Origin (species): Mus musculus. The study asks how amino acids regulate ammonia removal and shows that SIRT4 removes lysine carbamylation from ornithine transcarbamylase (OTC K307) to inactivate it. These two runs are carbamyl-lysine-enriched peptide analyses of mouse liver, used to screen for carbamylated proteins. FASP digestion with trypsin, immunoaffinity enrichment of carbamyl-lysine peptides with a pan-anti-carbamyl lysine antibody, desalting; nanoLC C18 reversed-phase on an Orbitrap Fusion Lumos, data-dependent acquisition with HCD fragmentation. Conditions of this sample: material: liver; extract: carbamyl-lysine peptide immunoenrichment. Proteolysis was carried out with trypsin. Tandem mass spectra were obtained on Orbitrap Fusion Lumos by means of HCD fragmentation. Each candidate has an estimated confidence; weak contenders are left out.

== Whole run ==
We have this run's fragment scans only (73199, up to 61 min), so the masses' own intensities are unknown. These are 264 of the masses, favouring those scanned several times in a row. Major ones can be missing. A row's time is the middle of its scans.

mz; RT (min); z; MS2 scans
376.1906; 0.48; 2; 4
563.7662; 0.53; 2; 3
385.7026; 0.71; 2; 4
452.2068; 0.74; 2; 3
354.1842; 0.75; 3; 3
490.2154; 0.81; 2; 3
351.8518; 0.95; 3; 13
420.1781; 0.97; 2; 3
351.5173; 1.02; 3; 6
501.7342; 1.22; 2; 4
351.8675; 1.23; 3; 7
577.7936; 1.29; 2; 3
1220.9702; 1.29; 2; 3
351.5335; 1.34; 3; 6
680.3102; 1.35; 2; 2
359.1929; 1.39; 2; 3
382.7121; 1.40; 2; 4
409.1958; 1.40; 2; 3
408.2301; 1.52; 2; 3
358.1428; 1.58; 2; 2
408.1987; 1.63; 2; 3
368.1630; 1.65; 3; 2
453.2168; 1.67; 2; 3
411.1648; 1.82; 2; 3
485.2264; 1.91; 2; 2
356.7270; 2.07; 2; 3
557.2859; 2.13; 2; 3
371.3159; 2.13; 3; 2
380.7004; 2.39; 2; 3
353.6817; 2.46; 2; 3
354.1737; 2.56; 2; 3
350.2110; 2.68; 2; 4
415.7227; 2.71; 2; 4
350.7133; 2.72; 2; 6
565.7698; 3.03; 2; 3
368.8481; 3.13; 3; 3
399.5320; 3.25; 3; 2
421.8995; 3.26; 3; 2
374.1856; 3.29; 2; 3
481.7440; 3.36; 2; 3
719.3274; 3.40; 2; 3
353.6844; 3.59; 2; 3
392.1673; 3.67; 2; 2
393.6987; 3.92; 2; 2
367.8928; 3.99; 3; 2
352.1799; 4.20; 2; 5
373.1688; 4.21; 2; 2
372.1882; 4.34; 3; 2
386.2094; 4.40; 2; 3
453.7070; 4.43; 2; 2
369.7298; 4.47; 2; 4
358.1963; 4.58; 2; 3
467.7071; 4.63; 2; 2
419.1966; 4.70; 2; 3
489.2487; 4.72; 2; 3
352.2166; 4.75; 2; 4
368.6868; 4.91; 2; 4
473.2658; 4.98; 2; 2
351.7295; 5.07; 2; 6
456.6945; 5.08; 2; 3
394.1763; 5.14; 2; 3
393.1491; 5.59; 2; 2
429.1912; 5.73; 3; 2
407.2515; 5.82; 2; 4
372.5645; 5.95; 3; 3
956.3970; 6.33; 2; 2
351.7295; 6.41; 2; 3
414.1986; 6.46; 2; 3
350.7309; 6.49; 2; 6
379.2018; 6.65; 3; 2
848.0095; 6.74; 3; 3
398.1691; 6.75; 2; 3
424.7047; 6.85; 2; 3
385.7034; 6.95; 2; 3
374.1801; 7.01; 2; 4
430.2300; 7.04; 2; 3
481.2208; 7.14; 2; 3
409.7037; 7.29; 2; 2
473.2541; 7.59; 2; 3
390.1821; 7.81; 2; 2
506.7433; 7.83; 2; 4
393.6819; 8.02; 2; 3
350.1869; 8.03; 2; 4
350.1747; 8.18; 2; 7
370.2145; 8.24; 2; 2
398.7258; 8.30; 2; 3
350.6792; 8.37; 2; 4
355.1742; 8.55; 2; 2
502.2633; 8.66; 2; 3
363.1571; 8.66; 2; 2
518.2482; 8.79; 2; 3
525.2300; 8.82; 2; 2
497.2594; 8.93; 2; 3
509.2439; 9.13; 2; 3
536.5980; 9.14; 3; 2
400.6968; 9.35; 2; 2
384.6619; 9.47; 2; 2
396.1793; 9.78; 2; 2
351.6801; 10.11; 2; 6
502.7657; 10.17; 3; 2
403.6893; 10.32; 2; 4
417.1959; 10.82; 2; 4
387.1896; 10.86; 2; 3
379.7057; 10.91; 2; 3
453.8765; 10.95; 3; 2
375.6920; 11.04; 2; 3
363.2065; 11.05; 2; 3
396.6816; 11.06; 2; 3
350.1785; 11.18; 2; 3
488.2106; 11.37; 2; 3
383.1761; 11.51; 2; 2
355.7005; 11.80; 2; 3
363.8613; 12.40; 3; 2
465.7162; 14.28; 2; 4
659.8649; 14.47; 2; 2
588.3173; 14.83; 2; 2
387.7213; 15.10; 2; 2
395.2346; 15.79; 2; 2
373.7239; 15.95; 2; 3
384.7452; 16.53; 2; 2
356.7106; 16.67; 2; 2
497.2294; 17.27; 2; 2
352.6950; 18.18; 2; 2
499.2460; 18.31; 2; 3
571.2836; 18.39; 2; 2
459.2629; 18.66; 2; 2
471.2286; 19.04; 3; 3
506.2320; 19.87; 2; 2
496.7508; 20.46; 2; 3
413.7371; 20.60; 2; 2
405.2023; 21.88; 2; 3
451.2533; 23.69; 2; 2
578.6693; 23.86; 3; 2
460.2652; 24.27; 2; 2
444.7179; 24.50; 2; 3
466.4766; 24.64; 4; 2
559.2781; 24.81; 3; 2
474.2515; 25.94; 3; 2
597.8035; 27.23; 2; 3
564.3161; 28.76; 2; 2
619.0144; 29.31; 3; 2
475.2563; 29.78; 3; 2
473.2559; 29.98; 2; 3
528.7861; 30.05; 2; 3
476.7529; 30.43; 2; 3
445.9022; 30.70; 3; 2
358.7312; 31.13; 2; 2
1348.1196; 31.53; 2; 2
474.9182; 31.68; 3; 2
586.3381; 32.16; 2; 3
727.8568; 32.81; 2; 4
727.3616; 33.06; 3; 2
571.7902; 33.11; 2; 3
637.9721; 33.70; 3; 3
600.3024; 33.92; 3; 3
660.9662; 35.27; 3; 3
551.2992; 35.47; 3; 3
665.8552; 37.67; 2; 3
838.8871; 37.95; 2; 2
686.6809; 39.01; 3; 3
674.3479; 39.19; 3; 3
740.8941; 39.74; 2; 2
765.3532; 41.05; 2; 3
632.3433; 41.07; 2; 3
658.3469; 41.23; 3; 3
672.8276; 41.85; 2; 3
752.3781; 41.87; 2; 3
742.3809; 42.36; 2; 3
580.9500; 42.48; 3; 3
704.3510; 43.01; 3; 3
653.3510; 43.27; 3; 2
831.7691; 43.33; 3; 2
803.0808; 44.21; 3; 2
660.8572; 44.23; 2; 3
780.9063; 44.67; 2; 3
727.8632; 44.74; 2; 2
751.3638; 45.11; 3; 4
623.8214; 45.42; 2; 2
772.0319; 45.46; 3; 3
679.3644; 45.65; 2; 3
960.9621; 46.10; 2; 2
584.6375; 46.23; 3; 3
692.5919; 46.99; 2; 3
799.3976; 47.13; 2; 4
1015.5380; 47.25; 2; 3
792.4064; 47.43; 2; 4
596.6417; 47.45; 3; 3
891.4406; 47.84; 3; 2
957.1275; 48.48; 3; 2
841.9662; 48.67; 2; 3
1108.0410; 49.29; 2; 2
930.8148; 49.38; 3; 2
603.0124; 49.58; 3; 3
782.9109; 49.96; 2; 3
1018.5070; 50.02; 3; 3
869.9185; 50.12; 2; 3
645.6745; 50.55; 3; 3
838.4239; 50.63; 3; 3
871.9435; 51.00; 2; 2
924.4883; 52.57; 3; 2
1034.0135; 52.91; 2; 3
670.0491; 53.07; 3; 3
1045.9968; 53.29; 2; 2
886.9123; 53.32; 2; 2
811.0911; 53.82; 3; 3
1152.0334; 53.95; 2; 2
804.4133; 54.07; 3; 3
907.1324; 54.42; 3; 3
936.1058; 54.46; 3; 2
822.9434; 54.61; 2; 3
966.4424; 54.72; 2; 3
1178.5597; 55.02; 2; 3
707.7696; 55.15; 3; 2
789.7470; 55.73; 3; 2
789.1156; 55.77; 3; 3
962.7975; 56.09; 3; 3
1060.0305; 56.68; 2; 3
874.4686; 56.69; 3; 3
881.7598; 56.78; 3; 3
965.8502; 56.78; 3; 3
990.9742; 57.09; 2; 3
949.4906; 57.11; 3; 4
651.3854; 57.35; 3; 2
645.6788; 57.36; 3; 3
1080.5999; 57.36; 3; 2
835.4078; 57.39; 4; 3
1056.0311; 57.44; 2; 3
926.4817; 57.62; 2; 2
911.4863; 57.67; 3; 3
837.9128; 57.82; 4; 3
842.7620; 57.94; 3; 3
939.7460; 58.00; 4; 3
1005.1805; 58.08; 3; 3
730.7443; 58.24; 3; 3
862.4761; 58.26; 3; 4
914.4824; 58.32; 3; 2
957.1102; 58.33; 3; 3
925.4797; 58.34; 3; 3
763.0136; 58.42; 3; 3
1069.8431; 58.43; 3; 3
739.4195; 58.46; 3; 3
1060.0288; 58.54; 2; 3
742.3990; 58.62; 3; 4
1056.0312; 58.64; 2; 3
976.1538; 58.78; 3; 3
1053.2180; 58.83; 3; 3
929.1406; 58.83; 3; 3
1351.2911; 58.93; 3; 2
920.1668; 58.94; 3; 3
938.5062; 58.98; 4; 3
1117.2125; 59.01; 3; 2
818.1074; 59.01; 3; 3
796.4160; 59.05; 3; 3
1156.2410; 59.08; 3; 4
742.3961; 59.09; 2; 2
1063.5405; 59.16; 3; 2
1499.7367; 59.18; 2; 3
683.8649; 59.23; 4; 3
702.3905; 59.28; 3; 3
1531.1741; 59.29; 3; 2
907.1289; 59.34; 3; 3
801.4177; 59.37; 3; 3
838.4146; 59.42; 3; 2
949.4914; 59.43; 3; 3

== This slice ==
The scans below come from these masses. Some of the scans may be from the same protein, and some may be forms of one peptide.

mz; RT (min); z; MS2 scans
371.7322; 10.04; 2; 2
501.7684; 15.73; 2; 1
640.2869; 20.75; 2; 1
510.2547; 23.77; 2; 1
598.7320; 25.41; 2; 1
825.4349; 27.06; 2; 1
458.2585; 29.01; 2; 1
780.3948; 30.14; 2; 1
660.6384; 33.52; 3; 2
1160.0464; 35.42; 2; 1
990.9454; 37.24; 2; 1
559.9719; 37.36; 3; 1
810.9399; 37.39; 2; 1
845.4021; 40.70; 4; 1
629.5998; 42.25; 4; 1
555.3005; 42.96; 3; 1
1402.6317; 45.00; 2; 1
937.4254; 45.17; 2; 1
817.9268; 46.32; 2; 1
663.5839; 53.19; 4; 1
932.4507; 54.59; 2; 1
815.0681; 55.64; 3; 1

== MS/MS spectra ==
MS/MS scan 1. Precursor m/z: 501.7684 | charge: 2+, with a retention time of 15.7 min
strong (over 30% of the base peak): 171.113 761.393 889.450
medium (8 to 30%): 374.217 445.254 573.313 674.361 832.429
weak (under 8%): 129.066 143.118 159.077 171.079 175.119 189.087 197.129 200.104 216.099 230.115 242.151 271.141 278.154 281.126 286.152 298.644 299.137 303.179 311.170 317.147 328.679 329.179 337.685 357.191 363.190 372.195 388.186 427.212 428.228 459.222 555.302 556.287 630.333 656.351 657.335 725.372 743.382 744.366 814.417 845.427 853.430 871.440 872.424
Fragment matches: 175.119 [y1], 303.179 [y2], 374.217 [y3], 445.254 [y4], 573.313 [y5], 674.361 [y6], 337.685 [y6^2], 761.393 [y7], 832.429 [y8], 889.450 [y9], 171.113 [b2], 242.151 [b3], 329.179 [b4], 286.152 [y2-NH3], 357.191 [y3-NH3], 428.228 [y4-NH3], 556.287 [y5-NH3], 656.351 [y6-H2O], 657.335 [y6-NH3], 328.679 [y6-H2O^2], 743.382 [y7-H2O], 744.366 [y7-NH3], 372.195 [y7-H2O^2], 814.417 [y8-H2O], 871.440 [y9-H2O], 872.424 [y9-NH3], 311.170 [b4-H2O], 143.118 [a2], 129.066 [int GA], 159.077 [int AS], 189.087 [int ST], 200.104 [int QA], 216.099 [int GAS], 230.115 [int TQ], 271.141 [int QAA], 299.137 [int STQ-H2O], 317.147 [int STQ], 388.186 [int ASTQ]
Possible peptides:
1) IGASTQAAQR, 99%

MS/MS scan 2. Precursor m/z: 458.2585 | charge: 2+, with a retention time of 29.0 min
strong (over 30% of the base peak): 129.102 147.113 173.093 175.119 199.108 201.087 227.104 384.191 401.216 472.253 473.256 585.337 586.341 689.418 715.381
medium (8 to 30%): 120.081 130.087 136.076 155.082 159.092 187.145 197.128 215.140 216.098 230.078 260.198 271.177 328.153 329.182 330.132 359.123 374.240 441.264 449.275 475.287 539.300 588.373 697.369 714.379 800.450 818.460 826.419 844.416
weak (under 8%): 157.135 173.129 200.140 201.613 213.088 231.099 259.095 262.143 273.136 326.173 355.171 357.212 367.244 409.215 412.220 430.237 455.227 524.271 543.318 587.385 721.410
Fragment matches: 147.113 [y1], 260.198 [y2], 374.240 [y3], 475.287 [y4], 588.373 [y5], 689.418 [y6], 818.460 [y7], 227.104 [b2], 328.153 [b3], 129.102 [y1-H2O], 130.087 [y1-NH3], 357.212 [y3-NH3], 800.450 [y7-H2O], 401.216 [y7-NH3^2], 524.271 [b5-H2O], 199.108 [a2], 329.182 [int LTN]
Possible peptides:
1) PETLTNLK, 90%

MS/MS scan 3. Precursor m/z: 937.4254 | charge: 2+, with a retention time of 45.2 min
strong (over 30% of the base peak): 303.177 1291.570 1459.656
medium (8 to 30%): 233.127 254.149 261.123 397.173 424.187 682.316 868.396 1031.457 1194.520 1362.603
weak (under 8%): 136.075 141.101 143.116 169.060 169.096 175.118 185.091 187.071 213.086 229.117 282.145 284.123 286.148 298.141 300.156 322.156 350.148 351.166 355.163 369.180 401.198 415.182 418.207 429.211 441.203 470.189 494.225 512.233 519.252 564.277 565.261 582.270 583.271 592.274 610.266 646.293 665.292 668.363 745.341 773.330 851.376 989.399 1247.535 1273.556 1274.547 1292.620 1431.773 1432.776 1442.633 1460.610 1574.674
Fragment matches: 175.118 [y1], 303.177 [y2], 418.207 [y3], 519.252 [y4], 682.316 [y5], 868.396 [y6], 1031.457 [y7], 1194.520 [y8], 1291.570 [y9], 646.293 [y9^2], 1362.603 [y10], 1459.656 [y11], 1574.674 [y12], 187.071 [b2], 300.156 [b3], 415.182 [b4], 512.233 [b5], 583.271 [b6], 286.148 [y2-NH3], 665.292 [y5-NH3], 851.376 [y6-NH3], 1273.556 [y9-H2O], 1274.547 [y9-NH3], 1442.633 [y11-NH3], 169.060 [b2-H2O], 282.145 [b3-H2O], 397.173 [b4-H2O], 494.225 [b5-H2O], 565.261 [b6-H2O], 141.101 [int PA-CO], 169.096 [int PA], 185.091 [int DP-CO], 213.086 [int DP], 229.117 [int ID], 233.127 [int PY-CO], 261.123 [int PY], 284.123 [int DPA], 322.156 [int YW-CO], 350.148 [int YW], 424.187 [int PYY], 429.211 [int PAPY], 592.274 [int PAPYY], 610.266 [int PYYW], 773.330 [int PYYWY], 136.075 [imm. Y]
Possible peptides:
1) EGIDPAPYYWYTDQR, 99%

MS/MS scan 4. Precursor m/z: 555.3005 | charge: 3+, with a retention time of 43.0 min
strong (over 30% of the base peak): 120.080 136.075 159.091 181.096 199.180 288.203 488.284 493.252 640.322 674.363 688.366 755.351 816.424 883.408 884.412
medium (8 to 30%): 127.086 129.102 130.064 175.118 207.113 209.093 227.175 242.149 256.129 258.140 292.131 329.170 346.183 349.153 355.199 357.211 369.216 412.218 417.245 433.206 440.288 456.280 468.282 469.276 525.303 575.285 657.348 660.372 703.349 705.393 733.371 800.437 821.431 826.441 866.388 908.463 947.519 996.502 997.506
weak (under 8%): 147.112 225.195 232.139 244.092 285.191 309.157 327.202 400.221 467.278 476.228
Fragment matches: 175.118 [y1], 288.203 [y2], 417.245 [y3], 488.284 [y4], 674.363 [y5], 821.431 [y6], 908.463 [y7], 285.191 [b2], 400.221 [b3], 329.170 [y5-NH3^2], 357.211 [int KEV], 120.080 [imm. F], 159.091 [imm. W]
Possible peptides:
1) LK(+43.01)DKEVSFWAELR, 45%
2) LKDK(+43.01)EVSFWAELR, 30%
3) (+43.01)-LKDKEVSFWAELR, 10%
Localization is not certain.

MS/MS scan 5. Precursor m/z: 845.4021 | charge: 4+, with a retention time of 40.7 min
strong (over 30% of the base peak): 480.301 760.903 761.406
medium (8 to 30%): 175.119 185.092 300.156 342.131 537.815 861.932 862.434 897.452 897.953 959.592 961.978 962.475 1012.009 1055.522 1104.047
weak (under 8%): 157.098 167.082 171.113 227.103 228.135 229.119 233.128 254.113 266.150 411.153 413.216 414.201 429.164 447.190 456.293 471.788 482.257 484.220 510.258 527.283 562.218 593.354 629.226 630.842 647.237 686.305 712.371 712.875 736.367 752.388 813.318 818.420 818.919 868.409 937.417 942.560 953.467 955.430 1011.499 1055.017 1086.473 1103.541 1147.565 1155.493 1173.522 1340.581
Fragment matches: 175.119 [y1], 456.293 [y4], 593.354 [y5], 959.592 [y8], 480.301 [y8^2], 537.815 [y9^2], 630.842 [y11^2], 712.371 [y12^2], 760.903 [y13^2], 818.420 [y14^2], 861.932 [y15^2], 897.452 [y16^2], 961.978 [y17^2], 1011.499 [y18^2], 1055.017 [y19^2], 1103.541 [y20^2], 171.113 [b2], 300.156 [b3], 527.283 [b5], 868.409 [b8], 955.430 [b9], 1086.473 [b10], 1173.522 [b11], 942.560 [y8-NH3], 471.788 [y8-NH3^2], 752.388 [y13-NH3^2], 953.467 [y17-NH3^2], 510.258 [b5-NH3], 937.417 [b9-H2O], 1155.493 [b11-H2O], 1340.581 [b13-NH3], 157.098 [int SP-CO], 167.082 [int SP-H2O], 185.092 [int SP], 227.103 [int PE], 228.135 [int LN], 229.119 [int VE], 342.131 [int PED], 414.201 [int GELN], 429.164 [int PEDS], 447.190 [int DPYA], 562.218 [int PYADD], 647.237 [int PEDSMS], 712.875 [y12^2 isotope], 761.406 [y13^2 isotope], 818.919 [y14^2 isotope], 862.434 [y15^2 isotope], 897.953 [y16^2 isotope], 962.475 [y17^2 isotope], 1012.009 [y18^2 isotope], 1104.047 [y20^2 isotope]
Possible peptides:
1) IGELNPEDSMSPSVEASDPYADDPIRHPALR, 99%

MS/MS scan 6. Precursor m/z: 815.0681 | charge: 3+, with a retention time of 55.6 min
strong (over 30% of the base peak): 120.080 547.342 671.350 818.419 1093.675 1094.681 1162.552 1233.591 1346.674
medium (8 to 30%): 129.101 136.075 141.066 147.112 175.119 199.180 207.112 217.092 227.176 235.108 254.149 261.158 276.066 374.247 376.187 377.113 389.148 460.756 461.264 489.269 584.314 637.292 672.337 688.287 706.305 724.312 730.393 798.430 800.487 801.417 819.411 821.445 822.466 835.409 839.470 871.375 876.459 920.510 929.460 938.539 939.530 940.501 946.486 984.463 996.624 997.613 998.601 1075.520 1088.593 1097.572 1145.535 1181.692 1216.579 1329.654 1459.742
Fragment matches: 147.112 [y1], 584.314 [y5], 671.350 [y6], 818.419 [y7], 946.486 [y8], 1075.520 [y9], 1162.552 [y10], 1233.591 [y11], 1346.674 [y12], 1459.742 [y13], 730.393 [y13^2], 235.108 [b2], 871.375 [b7], 984.463 [b8], 129.101 [y1-H2O], 929.460 [y8-NH3], 1145.535 [y10-NH3], 1216.579 [y11-NH3], 1329.654 [y12-NH3], 207.112 [a2], 199.180 [int II-CO], 227.176 [int II], 276.066 [int C(+57.02)D], 374.247 [int LFI], 376.187 [int DLF], 377.113 [int TC(+57.02)D], 389.148 [int C(+57.02)DL], 489.269 [int DLFI], 120.080 [imm. F]
Possible peptides:
1) FSTC(+57.02)DLFIIIASEQFSSNHVK, 99%

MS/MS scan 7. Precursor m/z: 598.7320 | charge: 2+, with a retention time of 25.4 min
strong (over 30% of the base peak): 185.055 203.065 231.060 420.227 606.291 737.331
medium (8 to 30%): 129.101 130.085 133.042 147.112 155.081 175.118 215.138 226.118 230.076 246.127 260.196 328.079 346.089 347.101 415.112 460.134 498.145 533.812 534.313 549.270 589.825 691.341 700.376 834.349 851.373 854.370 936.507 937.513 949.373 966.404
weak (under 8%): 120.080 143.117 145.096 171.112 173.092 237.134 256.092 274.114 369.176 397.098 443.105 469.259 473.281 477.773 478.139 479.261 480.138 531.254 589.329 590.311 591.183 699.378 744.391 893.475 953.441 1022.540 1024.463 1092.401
Fragment matches: 147.112 [y1], 260.196 [y2], 420.227 [y3], 549.270 [y4], 606.291 [y5], 737.331 [y6], 369.176 [y6^2], 851.373 [y7], 966.404 [y8], 231.060 [b2], 346.089 [b3], 460.134 [b4], 129.101 [y1-H2O], 130.085 [y1-NH3], 531.254 [y4-H2O], 834.349 [y7-NH3], 949.373 [y8-NH3], 328.079 [b3-H2O], 443.105 [b4-NH3], 203.065 [a2], 230.076 [int DN], 347.101 [int GEC(+57.02)], 478.139 [int MGEC(+57.02)], 133.042 [imm. C(cam)]
Possible peptides:
1) DDDNMGEC(+57.02)LK, 99%

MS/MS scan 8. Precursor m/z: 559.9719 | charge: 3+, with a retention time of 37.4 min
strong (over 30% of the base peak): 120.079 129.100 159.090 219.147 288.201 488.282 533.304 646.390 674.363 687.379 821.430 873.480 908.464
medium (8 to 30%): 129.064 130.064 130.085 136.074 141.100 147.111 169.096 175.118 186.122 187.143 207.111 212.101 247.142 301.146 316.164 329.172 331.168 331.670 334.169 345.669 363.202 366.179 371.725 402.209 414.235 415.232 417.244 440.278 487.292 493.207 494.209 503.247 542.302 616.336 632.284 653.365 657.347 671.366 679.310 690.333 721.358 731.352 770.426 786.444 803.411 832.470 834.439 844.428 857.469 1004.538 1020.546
Fragment matches: 175.118 [y1], 288.201 [y2], 417.244 [y3], 488.282 [y4], 674.363 [y5], 821.430 [y6], 908.464 [y7], 414.235 [b3], 671.366 [b5], 770.426 [b6], 857.469 [b7], 1004.538 [b8], 657.347 [y5-NH3], 329.172 [y5-NH3^2], 803.411 [y6-H2O], 402.209 [y6-H2O^2], 141.100 [b2-H2O^2], 653.365 [b5-H2O], 120.079 [imm. F], 159.090 [imm. W]
Possible peptides:
1) LK(+57.02)DKEVSFWAELR, 50%
2) (+57.02)-LKDKEVSFWAELR, 10%
3) LKDK(+57.02)EVSFWAELR, 5%
Localization is not certain.

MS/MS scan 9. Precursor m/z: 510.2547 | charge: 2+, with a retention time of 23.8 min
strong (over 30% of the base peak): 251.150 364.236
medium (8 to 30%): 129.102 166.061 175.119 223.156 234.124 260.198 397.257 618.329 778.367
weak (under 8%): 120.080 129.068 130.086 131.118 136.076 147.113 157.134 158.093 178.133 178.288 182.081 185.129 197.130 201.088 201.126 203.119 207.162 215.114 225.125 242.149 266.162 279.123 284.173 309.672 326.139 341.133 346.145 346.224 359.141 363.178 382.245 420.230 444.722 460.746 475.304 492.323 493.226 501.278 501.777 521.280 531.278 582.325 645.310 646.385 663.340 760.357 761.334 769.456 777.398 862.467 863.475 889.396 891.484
Fragment matches: 147.113 [y1], 260.198 [y2], 420.230 [y3], 521.280 [y4], 618.329 [y5], 309.672 [y5^2], 778.367 [y6], 242.149 [b2], 129.102 [y1-H2O], 130.086 [y1-NH3], 760.357 [y6-H2O], 761.334 [y6-NH3], 889.396 [y7-NH3], 225.125 [b2-NH3]
Possible peptides:
1) LQC(+57.02)PTC(+57.02)IK, 99%

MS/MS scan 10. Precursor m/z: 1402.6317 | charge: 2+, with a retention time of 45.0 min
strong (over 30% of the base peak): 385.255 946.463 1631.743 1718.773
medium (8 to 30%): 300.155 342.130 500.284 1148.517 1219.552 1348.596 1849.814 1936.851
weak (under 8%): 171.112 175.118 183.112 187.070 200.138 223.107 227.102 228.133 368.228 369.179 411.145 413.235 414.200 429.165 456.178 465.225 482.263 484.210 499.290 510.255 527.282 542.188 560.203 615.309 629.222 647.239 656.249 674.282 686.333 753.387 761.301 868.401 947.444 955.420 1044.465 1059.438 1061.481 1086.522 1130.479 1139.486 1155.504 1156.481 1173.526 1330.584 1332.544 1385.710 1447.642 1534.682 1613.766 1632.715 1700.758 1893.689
Against scan 5, the neutral mass is about 574.33 Da lighter. Shared peaks include that scan's b2, b3, b5, b8, b9, b11 and y1. Shifted by that mass: that scan's y8 to 385.255 (y3 here).
Fragment matches: 175.118 [y1], 385.255 [y3], 500.284 [y4], 615.309 [y5], 946.463 [y8], 1061.481 [y9], 1148.517 [y10], 1219.552 [y11], 1348.596 [y12], 1447.642 [y13], 1534.682 [y14], 1631.743 [y15], 1718.773 [y16], 1849.814 [y17], 1936.851 [y18], 1139.486 [y21^2], 171.112 [b2], 300.155 [b3], 413.235 [b4], 527.282 [b5], 753.387 [b7], 868.401 [b8], 955.420 [b9], 1173.526 [b11], 368.228 [y3-NH3], 482.263 [y4-H2O], 1044.465 [y9-NH3], 1330.584 [y12-H2O], 1613.766 [y15-H2O], 1700.758 [y16-H2O], 1130.479 [y21-H2O^2], 510.255 [b5-NH3], 1155.504 [b11-H2O], 1156.481 [b11-NH3], 187.070 [int GE], 200.138 [int LN-CO], 227.102 [int PE], 228.133 [int LN], 342.130 [int PED], 560.203 [int PEDSM]
Possible peptides:
1) IGELNPEDSMSPSVEASDPYADDPIR, 99%

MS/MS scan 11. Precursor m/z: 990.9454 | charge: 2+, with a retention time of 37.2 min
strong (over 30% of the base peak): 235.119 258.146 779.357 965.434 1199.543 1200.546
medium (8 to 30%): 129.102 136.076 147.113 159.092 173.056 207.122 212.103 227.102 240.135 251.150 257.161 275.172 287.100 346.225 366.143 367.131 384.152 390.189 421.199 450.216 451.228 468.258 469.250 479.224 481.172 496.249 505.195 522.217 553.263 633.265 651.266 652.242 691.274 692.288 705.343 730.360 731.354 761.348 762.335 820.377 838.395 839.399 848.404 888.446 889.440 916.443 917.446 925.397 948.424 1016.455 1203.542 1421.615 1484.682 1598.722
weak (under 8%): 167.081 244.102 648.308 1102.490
Fragment matches: 147.113 [y1], 275.172 [y2], 553.263 [y4], 779.357 [y6], 965.434 [y7], 1102.490 [y8], 1199.543 [y9], 173.056 [b2], 287.100 [b3], 384.152 [b4], 1016.455 [b11], 129.102 [y1-H2O], 257.161 [y2-H2O], 258.146 [y2-NH3], 761.348 [y6-H2O], 762.335 [y6-NH3], 648.308 [y10-NH3^2], 366.143 [b4-H2O], 481.172 [b5-NH3], 207.122 [int PH-CO], 212.103 [int NP], 227.102 [int PE], 235.119 [int PH], 421.199 [int PHW], 496.249 [int PNGGGL], 505.195 [int PEYD], 136.076 [imm. Y], 159.092 [imm. W]
Possible peptides:
1) N(+0.98)GNPNGGGLPHWPEYDQK, 85%
2) NGNPN(+0.98)GGGLPHWPEYDQK, 5%
Localization is not certain.

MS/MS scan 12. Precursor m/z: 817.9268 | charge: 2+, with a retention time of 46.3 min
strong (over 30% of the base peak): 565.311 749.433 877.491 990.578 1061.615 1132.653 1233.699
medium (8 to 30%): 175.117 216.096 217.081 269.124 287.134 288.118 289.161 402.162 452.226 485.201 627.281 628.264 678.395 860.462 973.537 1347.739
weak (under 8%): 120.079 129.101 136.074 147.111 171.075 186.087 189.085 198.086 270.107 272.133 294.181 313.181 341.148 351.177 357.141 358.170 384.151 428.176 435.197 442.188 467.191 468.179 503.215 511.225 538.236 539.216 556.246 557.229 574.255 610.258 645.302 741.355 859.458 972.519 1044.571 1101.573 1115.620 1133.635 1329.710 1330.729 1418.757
Fragment matches: 175.117 [y1], 289.161 [y2], 452.226 [y3], 565.311 [y4], 678.395 [y5], 749.433 [y6], 877.491 [y7], 990.578 [y8], 1061.615 [y9], 1132.653 [y10], 1233.699 [y11], 1347.739 [y12], 1418.757 [y13], 217.081 [b2], 288.118 [b3], 402.162 [b4], 503.215 [b5], 574.255 [b6], 272.133 [y2-NH3], 435.197 [y3-NH3], 860.462 [y7-NH3], 973.537 [y8-NH3], 1044.571 [y9-NH3], 1115.620 [y10-NH3], 1329.710 [y12-H2O], 1330.729 [y12-NH3], 270.107 [b3-H2O], 384.151 [b4-H2O], 485.201 [b5-H2O], 556.246 [b6-H2O], 557.229 [b6-NH3], 627.281 [b7-H2O], 628.264 [b7-NH3], 741.355 [b8-NH3], 189.085 [a2], 186.087 [int AN], 198.086 [int NT-H2O], 216.096 [int NT], 269.124 [int ANT-H2O], 287.134 [int ANT], 358.170 [int ANTA], 136.074 [imm. Y]
Possible peptides:
1) TDANTAALQAILYNR, 99%

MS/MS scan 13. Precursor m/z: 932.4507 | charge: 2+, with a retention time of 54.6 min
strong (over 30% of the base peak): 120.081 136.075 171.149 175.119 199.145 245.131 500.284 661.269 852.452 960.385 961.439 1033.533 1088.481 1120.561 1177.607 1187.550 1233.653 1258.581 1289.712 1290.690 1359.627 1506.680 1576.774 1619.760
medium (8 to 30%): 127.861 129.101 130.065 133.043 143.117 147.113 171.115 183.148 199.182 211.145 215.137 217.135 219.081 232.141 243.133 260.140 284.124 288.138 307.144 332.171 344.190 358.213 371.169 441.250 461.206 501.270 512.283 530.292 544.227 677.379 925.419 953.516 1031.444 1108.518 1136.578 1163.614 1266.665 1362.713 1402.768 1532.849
Fragment matches: 175.119 [y1], 232.141 [y2], 925.419 [y7], 1088.481 [y8], 1187.550 [y9], 1258.581 [y10], 1359.627 [y11], 1506.680 [y12], 1619.760 [y13], 245.131 [b2], 358.213 [b3], 677.379 [b6], 1163.614 [b10-NH3], 217.135 [a2], 120.081 [imm. F], 133.043 [imm. C(cam)], 136.075 [imm. Y]
Possible peptides:
1) FPLFTAVYQIC(+57.02)YEGR, 90%

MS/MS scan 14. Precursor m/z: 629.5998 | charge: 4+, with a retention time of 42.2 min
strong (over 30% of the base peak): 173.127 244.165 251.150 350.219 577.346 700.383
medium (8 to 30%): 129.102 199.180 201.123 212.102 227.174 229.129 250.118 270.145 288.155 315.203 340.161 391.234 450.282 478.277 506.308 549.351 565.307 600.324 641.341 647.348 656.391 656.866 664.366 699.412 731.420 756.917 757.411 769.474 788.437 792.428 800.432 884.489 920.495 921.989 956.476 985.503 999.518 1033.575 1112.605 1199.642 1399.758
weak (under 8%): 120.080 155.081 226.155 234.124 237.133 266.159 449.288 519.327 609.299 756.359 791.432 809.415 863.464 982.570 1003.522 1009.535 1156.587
Fragment matches: 244.165 [y2], 391.234 [y3], 519.327 [y4], 656.391 [y5], 769.474 [y6], 884.489 [y7], 999.518 [y8], 1112.605 [y9], 1199.642 [y10], 600.324 [y10^2], 656.866 [y11^2], 1399.758 [y12], 700.383 [y12^2], 756.917 [y13^2], 800.432 [y14^2], 251.150 [b2], 350.219 [b3], 449.288 [b4], 506.308 [b5], 577.346 [b6], 731.420 [b8], 788.437 [b9], 1003.522 [b11], 129.102 [y1-H2O], 226.155 [y2-H2O], 791.432 [y14-H2O^2], 921.989 [b19-NH3^2], 549.351 [a6], 155.081 [int PG], 173.127 [int SL-CO], 201.123 [int SL], 212.102 [int PGG], 237.133 [int HV], 266.159 [int HK], 270.145 [int SLS-H2O], 288.155 [int SLS], 340.161 [int PGGQ], 120.080 [imm. F]
Possible peptides:
1) LHVVGAPGGQSLSLSLDDLHKFPK, 99%

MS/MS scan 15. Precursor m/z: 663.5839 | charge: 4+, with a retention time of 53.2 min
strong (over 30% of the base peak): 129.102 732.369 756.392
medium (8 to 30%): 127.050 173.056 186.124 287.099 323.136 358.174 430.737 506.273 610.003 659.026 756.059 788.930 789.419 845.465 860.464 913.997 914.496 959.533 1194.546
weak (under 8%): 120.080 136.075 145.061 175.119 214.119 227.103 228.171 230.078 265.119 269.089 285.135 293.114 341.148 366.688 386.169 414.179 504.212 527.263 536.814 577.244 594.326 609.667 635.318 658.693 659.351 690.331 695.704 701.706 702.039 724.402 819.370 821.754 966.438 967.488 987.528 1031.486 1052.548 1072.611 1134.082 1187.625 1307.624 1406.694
Fragment matches: 175.119 [y1], 506.273 [y4], 635.318 [y5], 732.369 [y6], 366.688 [y6^2], 860.464 [y7], 430.737 [y7^2], 959.533 [y8], 1072.611 [y9], 536.814 [y9^2], 594.326 [y10^2], 724.402 [y12^2], 788.930 [y13^2], 845.465 [y14^2], 913.997 [y15^2], 609.667 [y15^3], 987.528 [y16^2], 658.693 [y16^3], 701.706 [y17^3], 756.059 [y18^3], 173.056 [b2], 287.099 [b3], 386.169 [b4], 358.174 [y6-NH3^2], 269.089 [b3-H2O], 145.061 [a2], 186.124 [int NV-CO], 214.119 [int NV], 227.103 [int PE], 228.171 [int VK], 230.078 [int DN], 265.119 [int YE-CO], 285.135 [int FH], 293.114 [int YE], 414.179 [int EFH], 527.263 [int EFHL], 577.244 [int YEFH], 120.080 [imm. F], 136.075 [imm. Y], 610.003 [y15^3 isotope], 659.026 [y16^3 isotope], 702.039 [y17^3 isotope], 756.392 [y18^3 isotope], 914.496 [y15^2 isotope]
Possible peptides:
1) GDNVYEFHLEFLDLVKPEPAYR, 99%

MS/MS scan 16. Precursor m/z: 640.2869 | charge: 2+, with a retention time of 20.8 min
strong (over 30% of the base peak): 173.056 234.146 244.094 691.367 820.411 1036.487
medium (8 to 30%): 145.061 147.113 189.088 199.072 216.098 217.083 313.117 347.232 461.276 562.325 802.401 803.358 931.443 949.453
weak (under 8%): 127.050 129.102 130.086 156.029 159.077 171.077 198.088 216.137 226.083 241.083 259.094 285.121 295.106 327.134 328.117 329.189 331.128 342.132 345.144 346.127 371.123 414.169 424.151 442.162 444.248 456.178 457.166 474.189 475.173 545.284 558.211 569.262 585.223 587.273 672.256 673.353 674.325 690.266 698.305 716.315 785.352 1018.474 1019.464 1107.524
Fragment matches: 147.113 [y1], 234.146 [y2], 347.232 [y3], 461.276 [y4], 562.325 [y5], 691.367 [y6], 820.411 [y7], 949.453 [y8], 1036.487 [y9], 1107.524 [y10], 173.056 [b2], 244.094 [b3], 331.128 [b4], 129.102 [y1-H2O], 130.086 [y1-NH3], 216.137 [y2-H2O], 444.248 [y4-NH3], 673.353 [y6-H2O], 802.401 [y7-H2O], 931.443 [y8-H2O], 1018.474 [y9-H2O], 1019.464 [y9-NH3], 226.083 [b3-H2O], 313.117 [b4-H2O], 442.162 [b5-H2O], 145.061 [a2], 216.098 [a3], 159.077 [int AS], 189.088 [int SE-CO], 199.072 [int SE-H2O], 217.083 [int SE], 241.083 [int EE-H2O], 259.094 [int EE], 327.134 [int ETN-H2O], 328.117 [int SEE-H2O], 345.144 [int ETN], 346.127 [int SEE], 474.189 [int EETN], 475.173 [int SEEE]
Possible peptides:
1) DGASEEETNLSK, 99%

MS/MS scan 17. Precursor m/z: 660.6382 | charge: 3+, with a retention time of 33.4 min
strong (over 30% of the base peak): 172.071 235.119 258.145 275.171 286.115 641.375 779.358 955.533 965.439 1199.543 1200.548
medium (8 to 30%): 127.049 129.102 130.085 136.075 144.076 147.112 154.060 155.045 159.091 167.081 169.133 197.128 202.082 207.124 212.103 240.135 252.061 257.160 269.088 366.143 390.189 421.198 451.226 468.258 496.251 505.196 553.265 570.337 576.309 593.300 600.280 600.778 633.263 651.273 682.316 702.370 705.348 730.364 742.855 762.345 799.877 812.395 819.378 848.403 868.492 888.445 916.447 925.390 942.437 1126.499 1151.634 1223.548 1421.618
Against scan 11, the neutral mass is about 0.98 Da lighter. Shared peaks include that scan's y1, y2, y4, y6, y7 and y9. Moved by the same mass: scan 11's b2 to 172.071, b3 to 286.115.
Fragment matches: 147.112 [y1], 275.171 [y2], 553.265 [y4], 682.316 [y5], 779.358 [y6], 390.189 [y6^2], 965.439 [y7], 1199.543 [y9], 600.280 [y9^2], 172.071 [b2], 286.115 [b3], 129.102 [y1-H2O], 130.085 [y1-NH3], 257.160 [y2-H2O], 258.145 [y2-NH3], 762.345 [y6-NH3], 154.060 [b2-H2O], 155.045 [b2-NH3], 269.088 [b3-NH3], 366.143 [b4-NH3], 144.076 [a2], 207.124 [int PH-CO], 212.103 [int NP], 235.119 [int PH], 421.198 [int PHW], 496.251 [int PNGGGL], 505.196 [int PEYD], 136.075 [imm. Y], 159.091 [imm. W], 600.778 [y9^2 isotope], 1200.548 [y9 isotope]
Possible peptides:
1) NGNPNGGGLPHWPEYDQK, 99%

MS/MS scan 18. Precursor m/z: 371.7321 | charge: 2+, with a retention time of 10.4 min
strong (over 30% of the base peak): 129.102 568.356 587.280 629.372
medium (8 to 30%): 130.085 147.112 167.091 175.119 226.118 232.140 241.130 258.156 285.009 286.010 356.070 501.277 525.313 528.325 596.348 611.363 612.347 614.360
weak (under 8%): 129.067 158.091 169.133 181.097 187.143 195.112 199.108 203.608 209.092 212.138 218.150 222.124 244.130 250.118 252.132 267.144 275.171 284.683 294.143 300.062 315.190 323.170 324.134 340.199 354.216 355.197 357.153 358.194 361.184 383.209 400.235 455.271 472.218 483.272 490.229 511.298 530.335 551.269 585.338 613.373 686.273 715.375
Fragment matches: 147.112 [y1], 218.150 [y2], 275.171 [y3], 528.325 [y5], 629.372 [y6], 315.190 [y6^2], 525.313 [b5], 596.348 [b6], 129.102 [y1-H2O], 130.085 [y1-NH3], 355.197 [y4-NH3], 511.298 [y5-NH3], 611.363 [y6-H2O], 612.347 [y6-NH3], 354.216 [b3-NH3], 187.143 [a2], 568.356 [a6], 226.118 [int PGA]
Possible peptides:
1) ITRPGAK, 95%

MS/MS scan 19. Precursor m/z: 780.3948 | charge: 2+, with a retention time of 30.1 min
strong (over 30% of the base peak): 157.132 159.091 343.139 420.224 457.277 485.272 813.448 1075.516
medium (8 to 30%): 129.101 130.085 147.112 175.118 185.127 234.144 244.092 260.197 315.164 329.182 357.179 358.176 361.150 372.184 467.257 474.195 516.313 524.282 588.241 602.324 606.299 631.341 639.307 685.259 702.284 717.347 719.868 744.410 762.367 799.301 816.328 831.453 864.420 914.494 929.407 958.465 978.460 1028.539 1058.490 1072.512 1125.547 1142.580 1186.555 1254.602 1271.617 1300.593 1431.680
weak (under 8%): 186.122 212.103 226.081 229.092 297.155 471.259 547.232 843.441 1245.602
Fragment matches: 147.112 [y1], 260.197 [y2], 602.324 [y5], 717.347 [y6], 864.420 [y7], 978.460 [y8], 1075.516 [y9], 1245.602 [y11], 1431.680 [y13], 186.122 [b2], 315.164 [b3], 372.184 [b4], 485.272 [b5], 843.441 [b8], 958.465 [b9], 1072.512 [b10], 1186.555 [b11], 1300.593 [b12], 129.101 [y1-H2O], 130.085 [y1-NH3], 471.259 [y4-NH3], 1058.490 [y9-NH3], 297.155 [b3-H2O], 467.257 [b5-H2O], 457.277 [a5], 226.081 [int GEG-H2O], 244.092 [int GEG], 357.179 [int GEGL], 474.195 [int PNFD], 588.241 [int PNFDN], 702.284 [int PNFDNN]
Possible peptides:
1) KGEGLPNFDNNNIK, 99%

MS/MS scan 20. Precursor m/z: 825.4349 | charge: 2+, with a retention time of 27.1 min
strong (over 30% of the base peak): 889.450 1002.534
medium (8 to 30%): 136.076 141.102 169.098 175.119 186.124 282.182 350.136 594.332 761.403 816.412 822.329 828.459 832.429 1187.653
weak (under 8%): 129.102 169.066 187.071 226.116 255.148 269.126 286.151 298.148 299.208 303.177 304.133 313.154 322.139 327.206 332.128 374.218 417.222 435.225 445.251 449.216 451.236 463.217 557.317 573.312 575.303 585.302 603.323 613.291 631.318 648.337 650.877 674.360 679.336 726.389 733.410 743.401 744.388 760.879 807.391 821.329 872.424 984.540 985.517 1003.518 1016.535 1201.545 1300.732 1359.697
Relative to scan 1, this peptide measures about 647.33 Da heavier. The peaks in common include that scan's y2, y3, y4, y5, y6, y7, y8 and y9.
Fragment matches: 175.119 [y1], 303.177 [y2], 374.218 [y3], 445.251 [y4], 573.312 [y5], 674.360 [y6], 761.403 [y7], 832.429 [y8], 889.450 [y9], 1002.534 [y10], 1187.653 [y11], 594.332 [y11^2], 1300.732 [y12], 650.877 [y12^2], 187.071 [b2], 350.136 [b3], 463.217 [b4], 648.337 [b5], 603.323 [b11^2], 286.151 [y2-NH3], 872.424 [y9-NH3], 984.540 [y10-H2O], 985.517 [y10-NH3], 332.128 [b3-H2O], 631.318 [b5-NH3], 743.401 [b6-H2O], 744.388 [b6-NH3], 322.139 [a3], 435.225 [a4], 299.208 [int LK(+57.02)], 136.076 [imm. Y]
Possible peptides:
1) EGYLK(+57.02)IGASTQAAQR, 90%

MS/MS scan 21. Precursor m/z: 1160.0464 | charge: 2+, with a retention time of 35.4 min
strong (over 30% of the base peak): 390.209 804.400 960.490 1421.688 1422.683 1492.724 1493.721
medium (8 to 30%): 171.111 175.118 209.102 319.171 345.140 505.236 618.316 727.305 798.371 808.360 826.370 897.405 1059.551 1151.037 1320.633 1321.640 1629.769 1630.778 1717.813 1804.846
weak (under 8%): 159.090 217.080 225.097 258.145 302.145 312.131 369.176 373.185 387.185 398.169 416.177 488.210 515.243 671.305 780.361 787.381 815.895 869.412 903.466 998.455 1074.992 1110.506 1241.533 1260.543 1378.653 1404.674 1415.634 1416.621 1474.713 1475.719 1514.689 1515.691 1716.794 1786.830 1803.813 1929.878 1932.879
Fragment matches: 175.118 [y1], 319.171 [y3], 390.209 [y4], 505.236 [y5], 618.316 [y6], 804.400 [y7], 903.466 [y8], 960.490 [y9], 1059.551 [y10], 1320.633 [y12], 1421.688 [y13], 1492.724 [y14], 1629.769 [y15], 1716.794 [y16], 1803.813 [y17], 171.111 [b2], 258.145 [b3], 387.185 [b4], 515.243 [b5], 826.370 [b8], 897.405 [b9], 998.455 [b10], 1415.634 [b14], 1514.689 [b15], 302.145 [y3-NH3], 373.185 [y4-NH3], 488.210 [y5-NH3], 787.381 [y7-NH3], 1404.674 [y13-NH3], 1474.713 [y14-H2O], 1475.719 [y14-NH3], 1786.830 [y17-NH3], 369.176 [b4-H2O], 671.305 [b7-H2O], 808.360 [b8-H2O], 1241.533 [b12-H2O], 798.371 [a8], 869.412 [a9], 1151.037 [parent-NH3^2], 209.102 [int HA], 217.080 [int SE], 225.097 [int SH], 312.131 [int SSH], 345.140 [int SEQ], 416.177 [int ASEQ], 159.090 [imm. W], 1321.640 [y12 isotope], 1422.683 [y13 isotope], 1493.721 [y14 isotope], 1515.691 [b15 isotope], 1630.778 [y15 isotope]
Possible peptides:
1) VASEQSSHATC(+57.02)TVGVWIDAGSR isolated at M+1, 90%

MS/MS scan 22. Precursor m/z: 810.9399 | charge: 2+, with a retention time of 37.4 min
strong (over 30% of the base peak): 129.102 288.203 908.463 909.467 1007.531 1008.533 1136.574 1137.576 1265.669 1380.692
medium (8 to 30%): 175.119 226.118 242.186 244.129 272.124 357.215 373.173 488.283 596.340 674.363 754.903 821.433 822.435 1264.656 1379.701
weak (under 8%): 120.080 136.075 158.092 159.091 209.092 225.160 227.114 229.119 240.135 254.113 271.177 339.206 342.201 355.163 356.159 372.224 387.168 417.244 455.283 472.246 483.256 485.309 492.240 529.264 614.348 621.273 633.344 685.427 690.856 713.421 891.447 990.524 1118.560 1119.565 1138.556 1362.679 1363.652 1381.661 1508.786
Fragment matches: 175.119 [y1], 288.203 [y2], 417.244 [y3], 488.283 [y4], 674.363 [y5], 821.433 [y6], 908.463 [y7], 1007.531 [y8], 1136.574 [y9], 1264.656 [y10], 1379.701 [y11], 242.186 [b2], 357.215 [b3], 485.309 [b4], 614.348 [b5], 713.421 [b6], 158.092 [y1-NH3], 271.177 [y2-NH3], 891.447 [y7-NH3], 1118.560 [y9-H2O], 1362.679 [y11-NH3], 225.160 [b2-NH3], 339.206 [b3-H2O], 596.340 [b5-H2O], 685.427 [a6], 355.163 [int DKE-H2O], 372.224 [int KDK], 373.173 [int DKE], 387.168 [int WAE], 120.080 [imm. F], 159.091 [imm. W], 822.435 [y6 isotope], 909.467 [y7 isotope]
Possible peptides:
1) LKDKEVSFWAELR, 99%

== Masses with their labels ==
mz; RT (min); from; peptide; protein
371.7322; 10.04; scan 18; ITRPGAK; Dnajb11
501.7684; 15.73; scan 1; IGASTQAAQR; Ces1d
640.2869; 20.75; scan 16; DGASEEETNLSK; Ces1d
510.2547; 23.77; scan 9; LQC(+57.02)PTC(+57.02)IK; Metap1
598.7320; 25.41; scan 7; DDDNMGEC(+57.02)LK; Irgm1
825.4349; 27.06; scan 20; EGYLK(+57.02)IGASTQAAQR; Ces1d
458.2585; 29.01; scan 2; PETLTNLK; Hacd3
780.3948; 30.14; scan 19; KGEGLPNFDNNNIK; Dnajb11
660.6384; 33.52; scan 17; NGNPNGGGLPHWPEYDQK; Ces1d
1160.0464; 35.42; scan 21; VASEQSSHATC(+57.02)TVGVWIDAGSR isolated at M+1; Uqcrc1
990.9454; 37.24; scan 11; N(+0.98)GNPNGGGLPHWPEYDQK (site uncertain); Ces1d
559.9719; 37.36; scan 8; LK(+57.02)DKEVSFWAELR (uncertain); Ces1d, if the peptide is right
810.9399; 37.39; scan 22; LKDKEVSFWAELR; Ces1d
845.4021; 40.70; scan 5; IGELNPEDSMSPSVEASDPYADDPIRHPALR; Suox
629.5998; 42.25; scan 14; LHVVGAPGGQSLSLSLDDLHKFPK; Suox
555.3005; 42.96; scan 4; LK(+43.01)DKEVSFWAELR (site uncertain); Ces1d
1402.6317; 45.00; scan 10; IGELNPEDSMSPSVEASDPYADDPIR; Suox
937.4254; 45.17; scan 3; EGIDPAPYYWYTDQR; Nars1
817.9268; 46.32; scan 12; TDANTAALQAILYNR; Mtnd5
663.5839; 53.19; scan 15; GDNVYEFHLEFLDLVKPEPAYR; Hacd3
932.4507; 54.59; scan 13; FPLFTAVYQIC(+57.02)YEGR; Gpd1l
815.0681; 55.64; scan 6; FSTC(+57.02)DLFIIIASEQFSSNHVK; Irgm1

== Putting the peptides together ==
- Scans 1, 4, 11, 16, 17, 20 and 22: 5 peptides of Carboxylesterase 1D (Ces1d, Q8VCT4). These scans cover residues 481-492 and 504-549 of its 565 residues. Scan 8 may belong here too.
- Scans 2 and 15: 2 peptides of Very-long-chain (3R)-3-hydroxyacyl-CoA dehydratase 3 (Hacd3, Q8K2C9). These scans cover residues 51-72 and 139-146 of its 362 residues.
- Scans 5, 10 and 14: 3 peptides of Sulfite oxidase, mitochondrial (Suox, Q8R086). These scans cover residues 158-188 and 233-256 of its 546 residues.
- Scans 6 and 7: 2 peptides of Immunity-related GTPase family M protein 1 (Irgm1, Q60766). These scans cover residues 153-173 and 296-305 of its 409 residues.
- Scans 18 and 19: 2 peptides of DnaJ homolog subfamily B member 11 (Dnajb11, Q99KV1). These scans cover residues 292-298 and 302-315 of its 358 residues.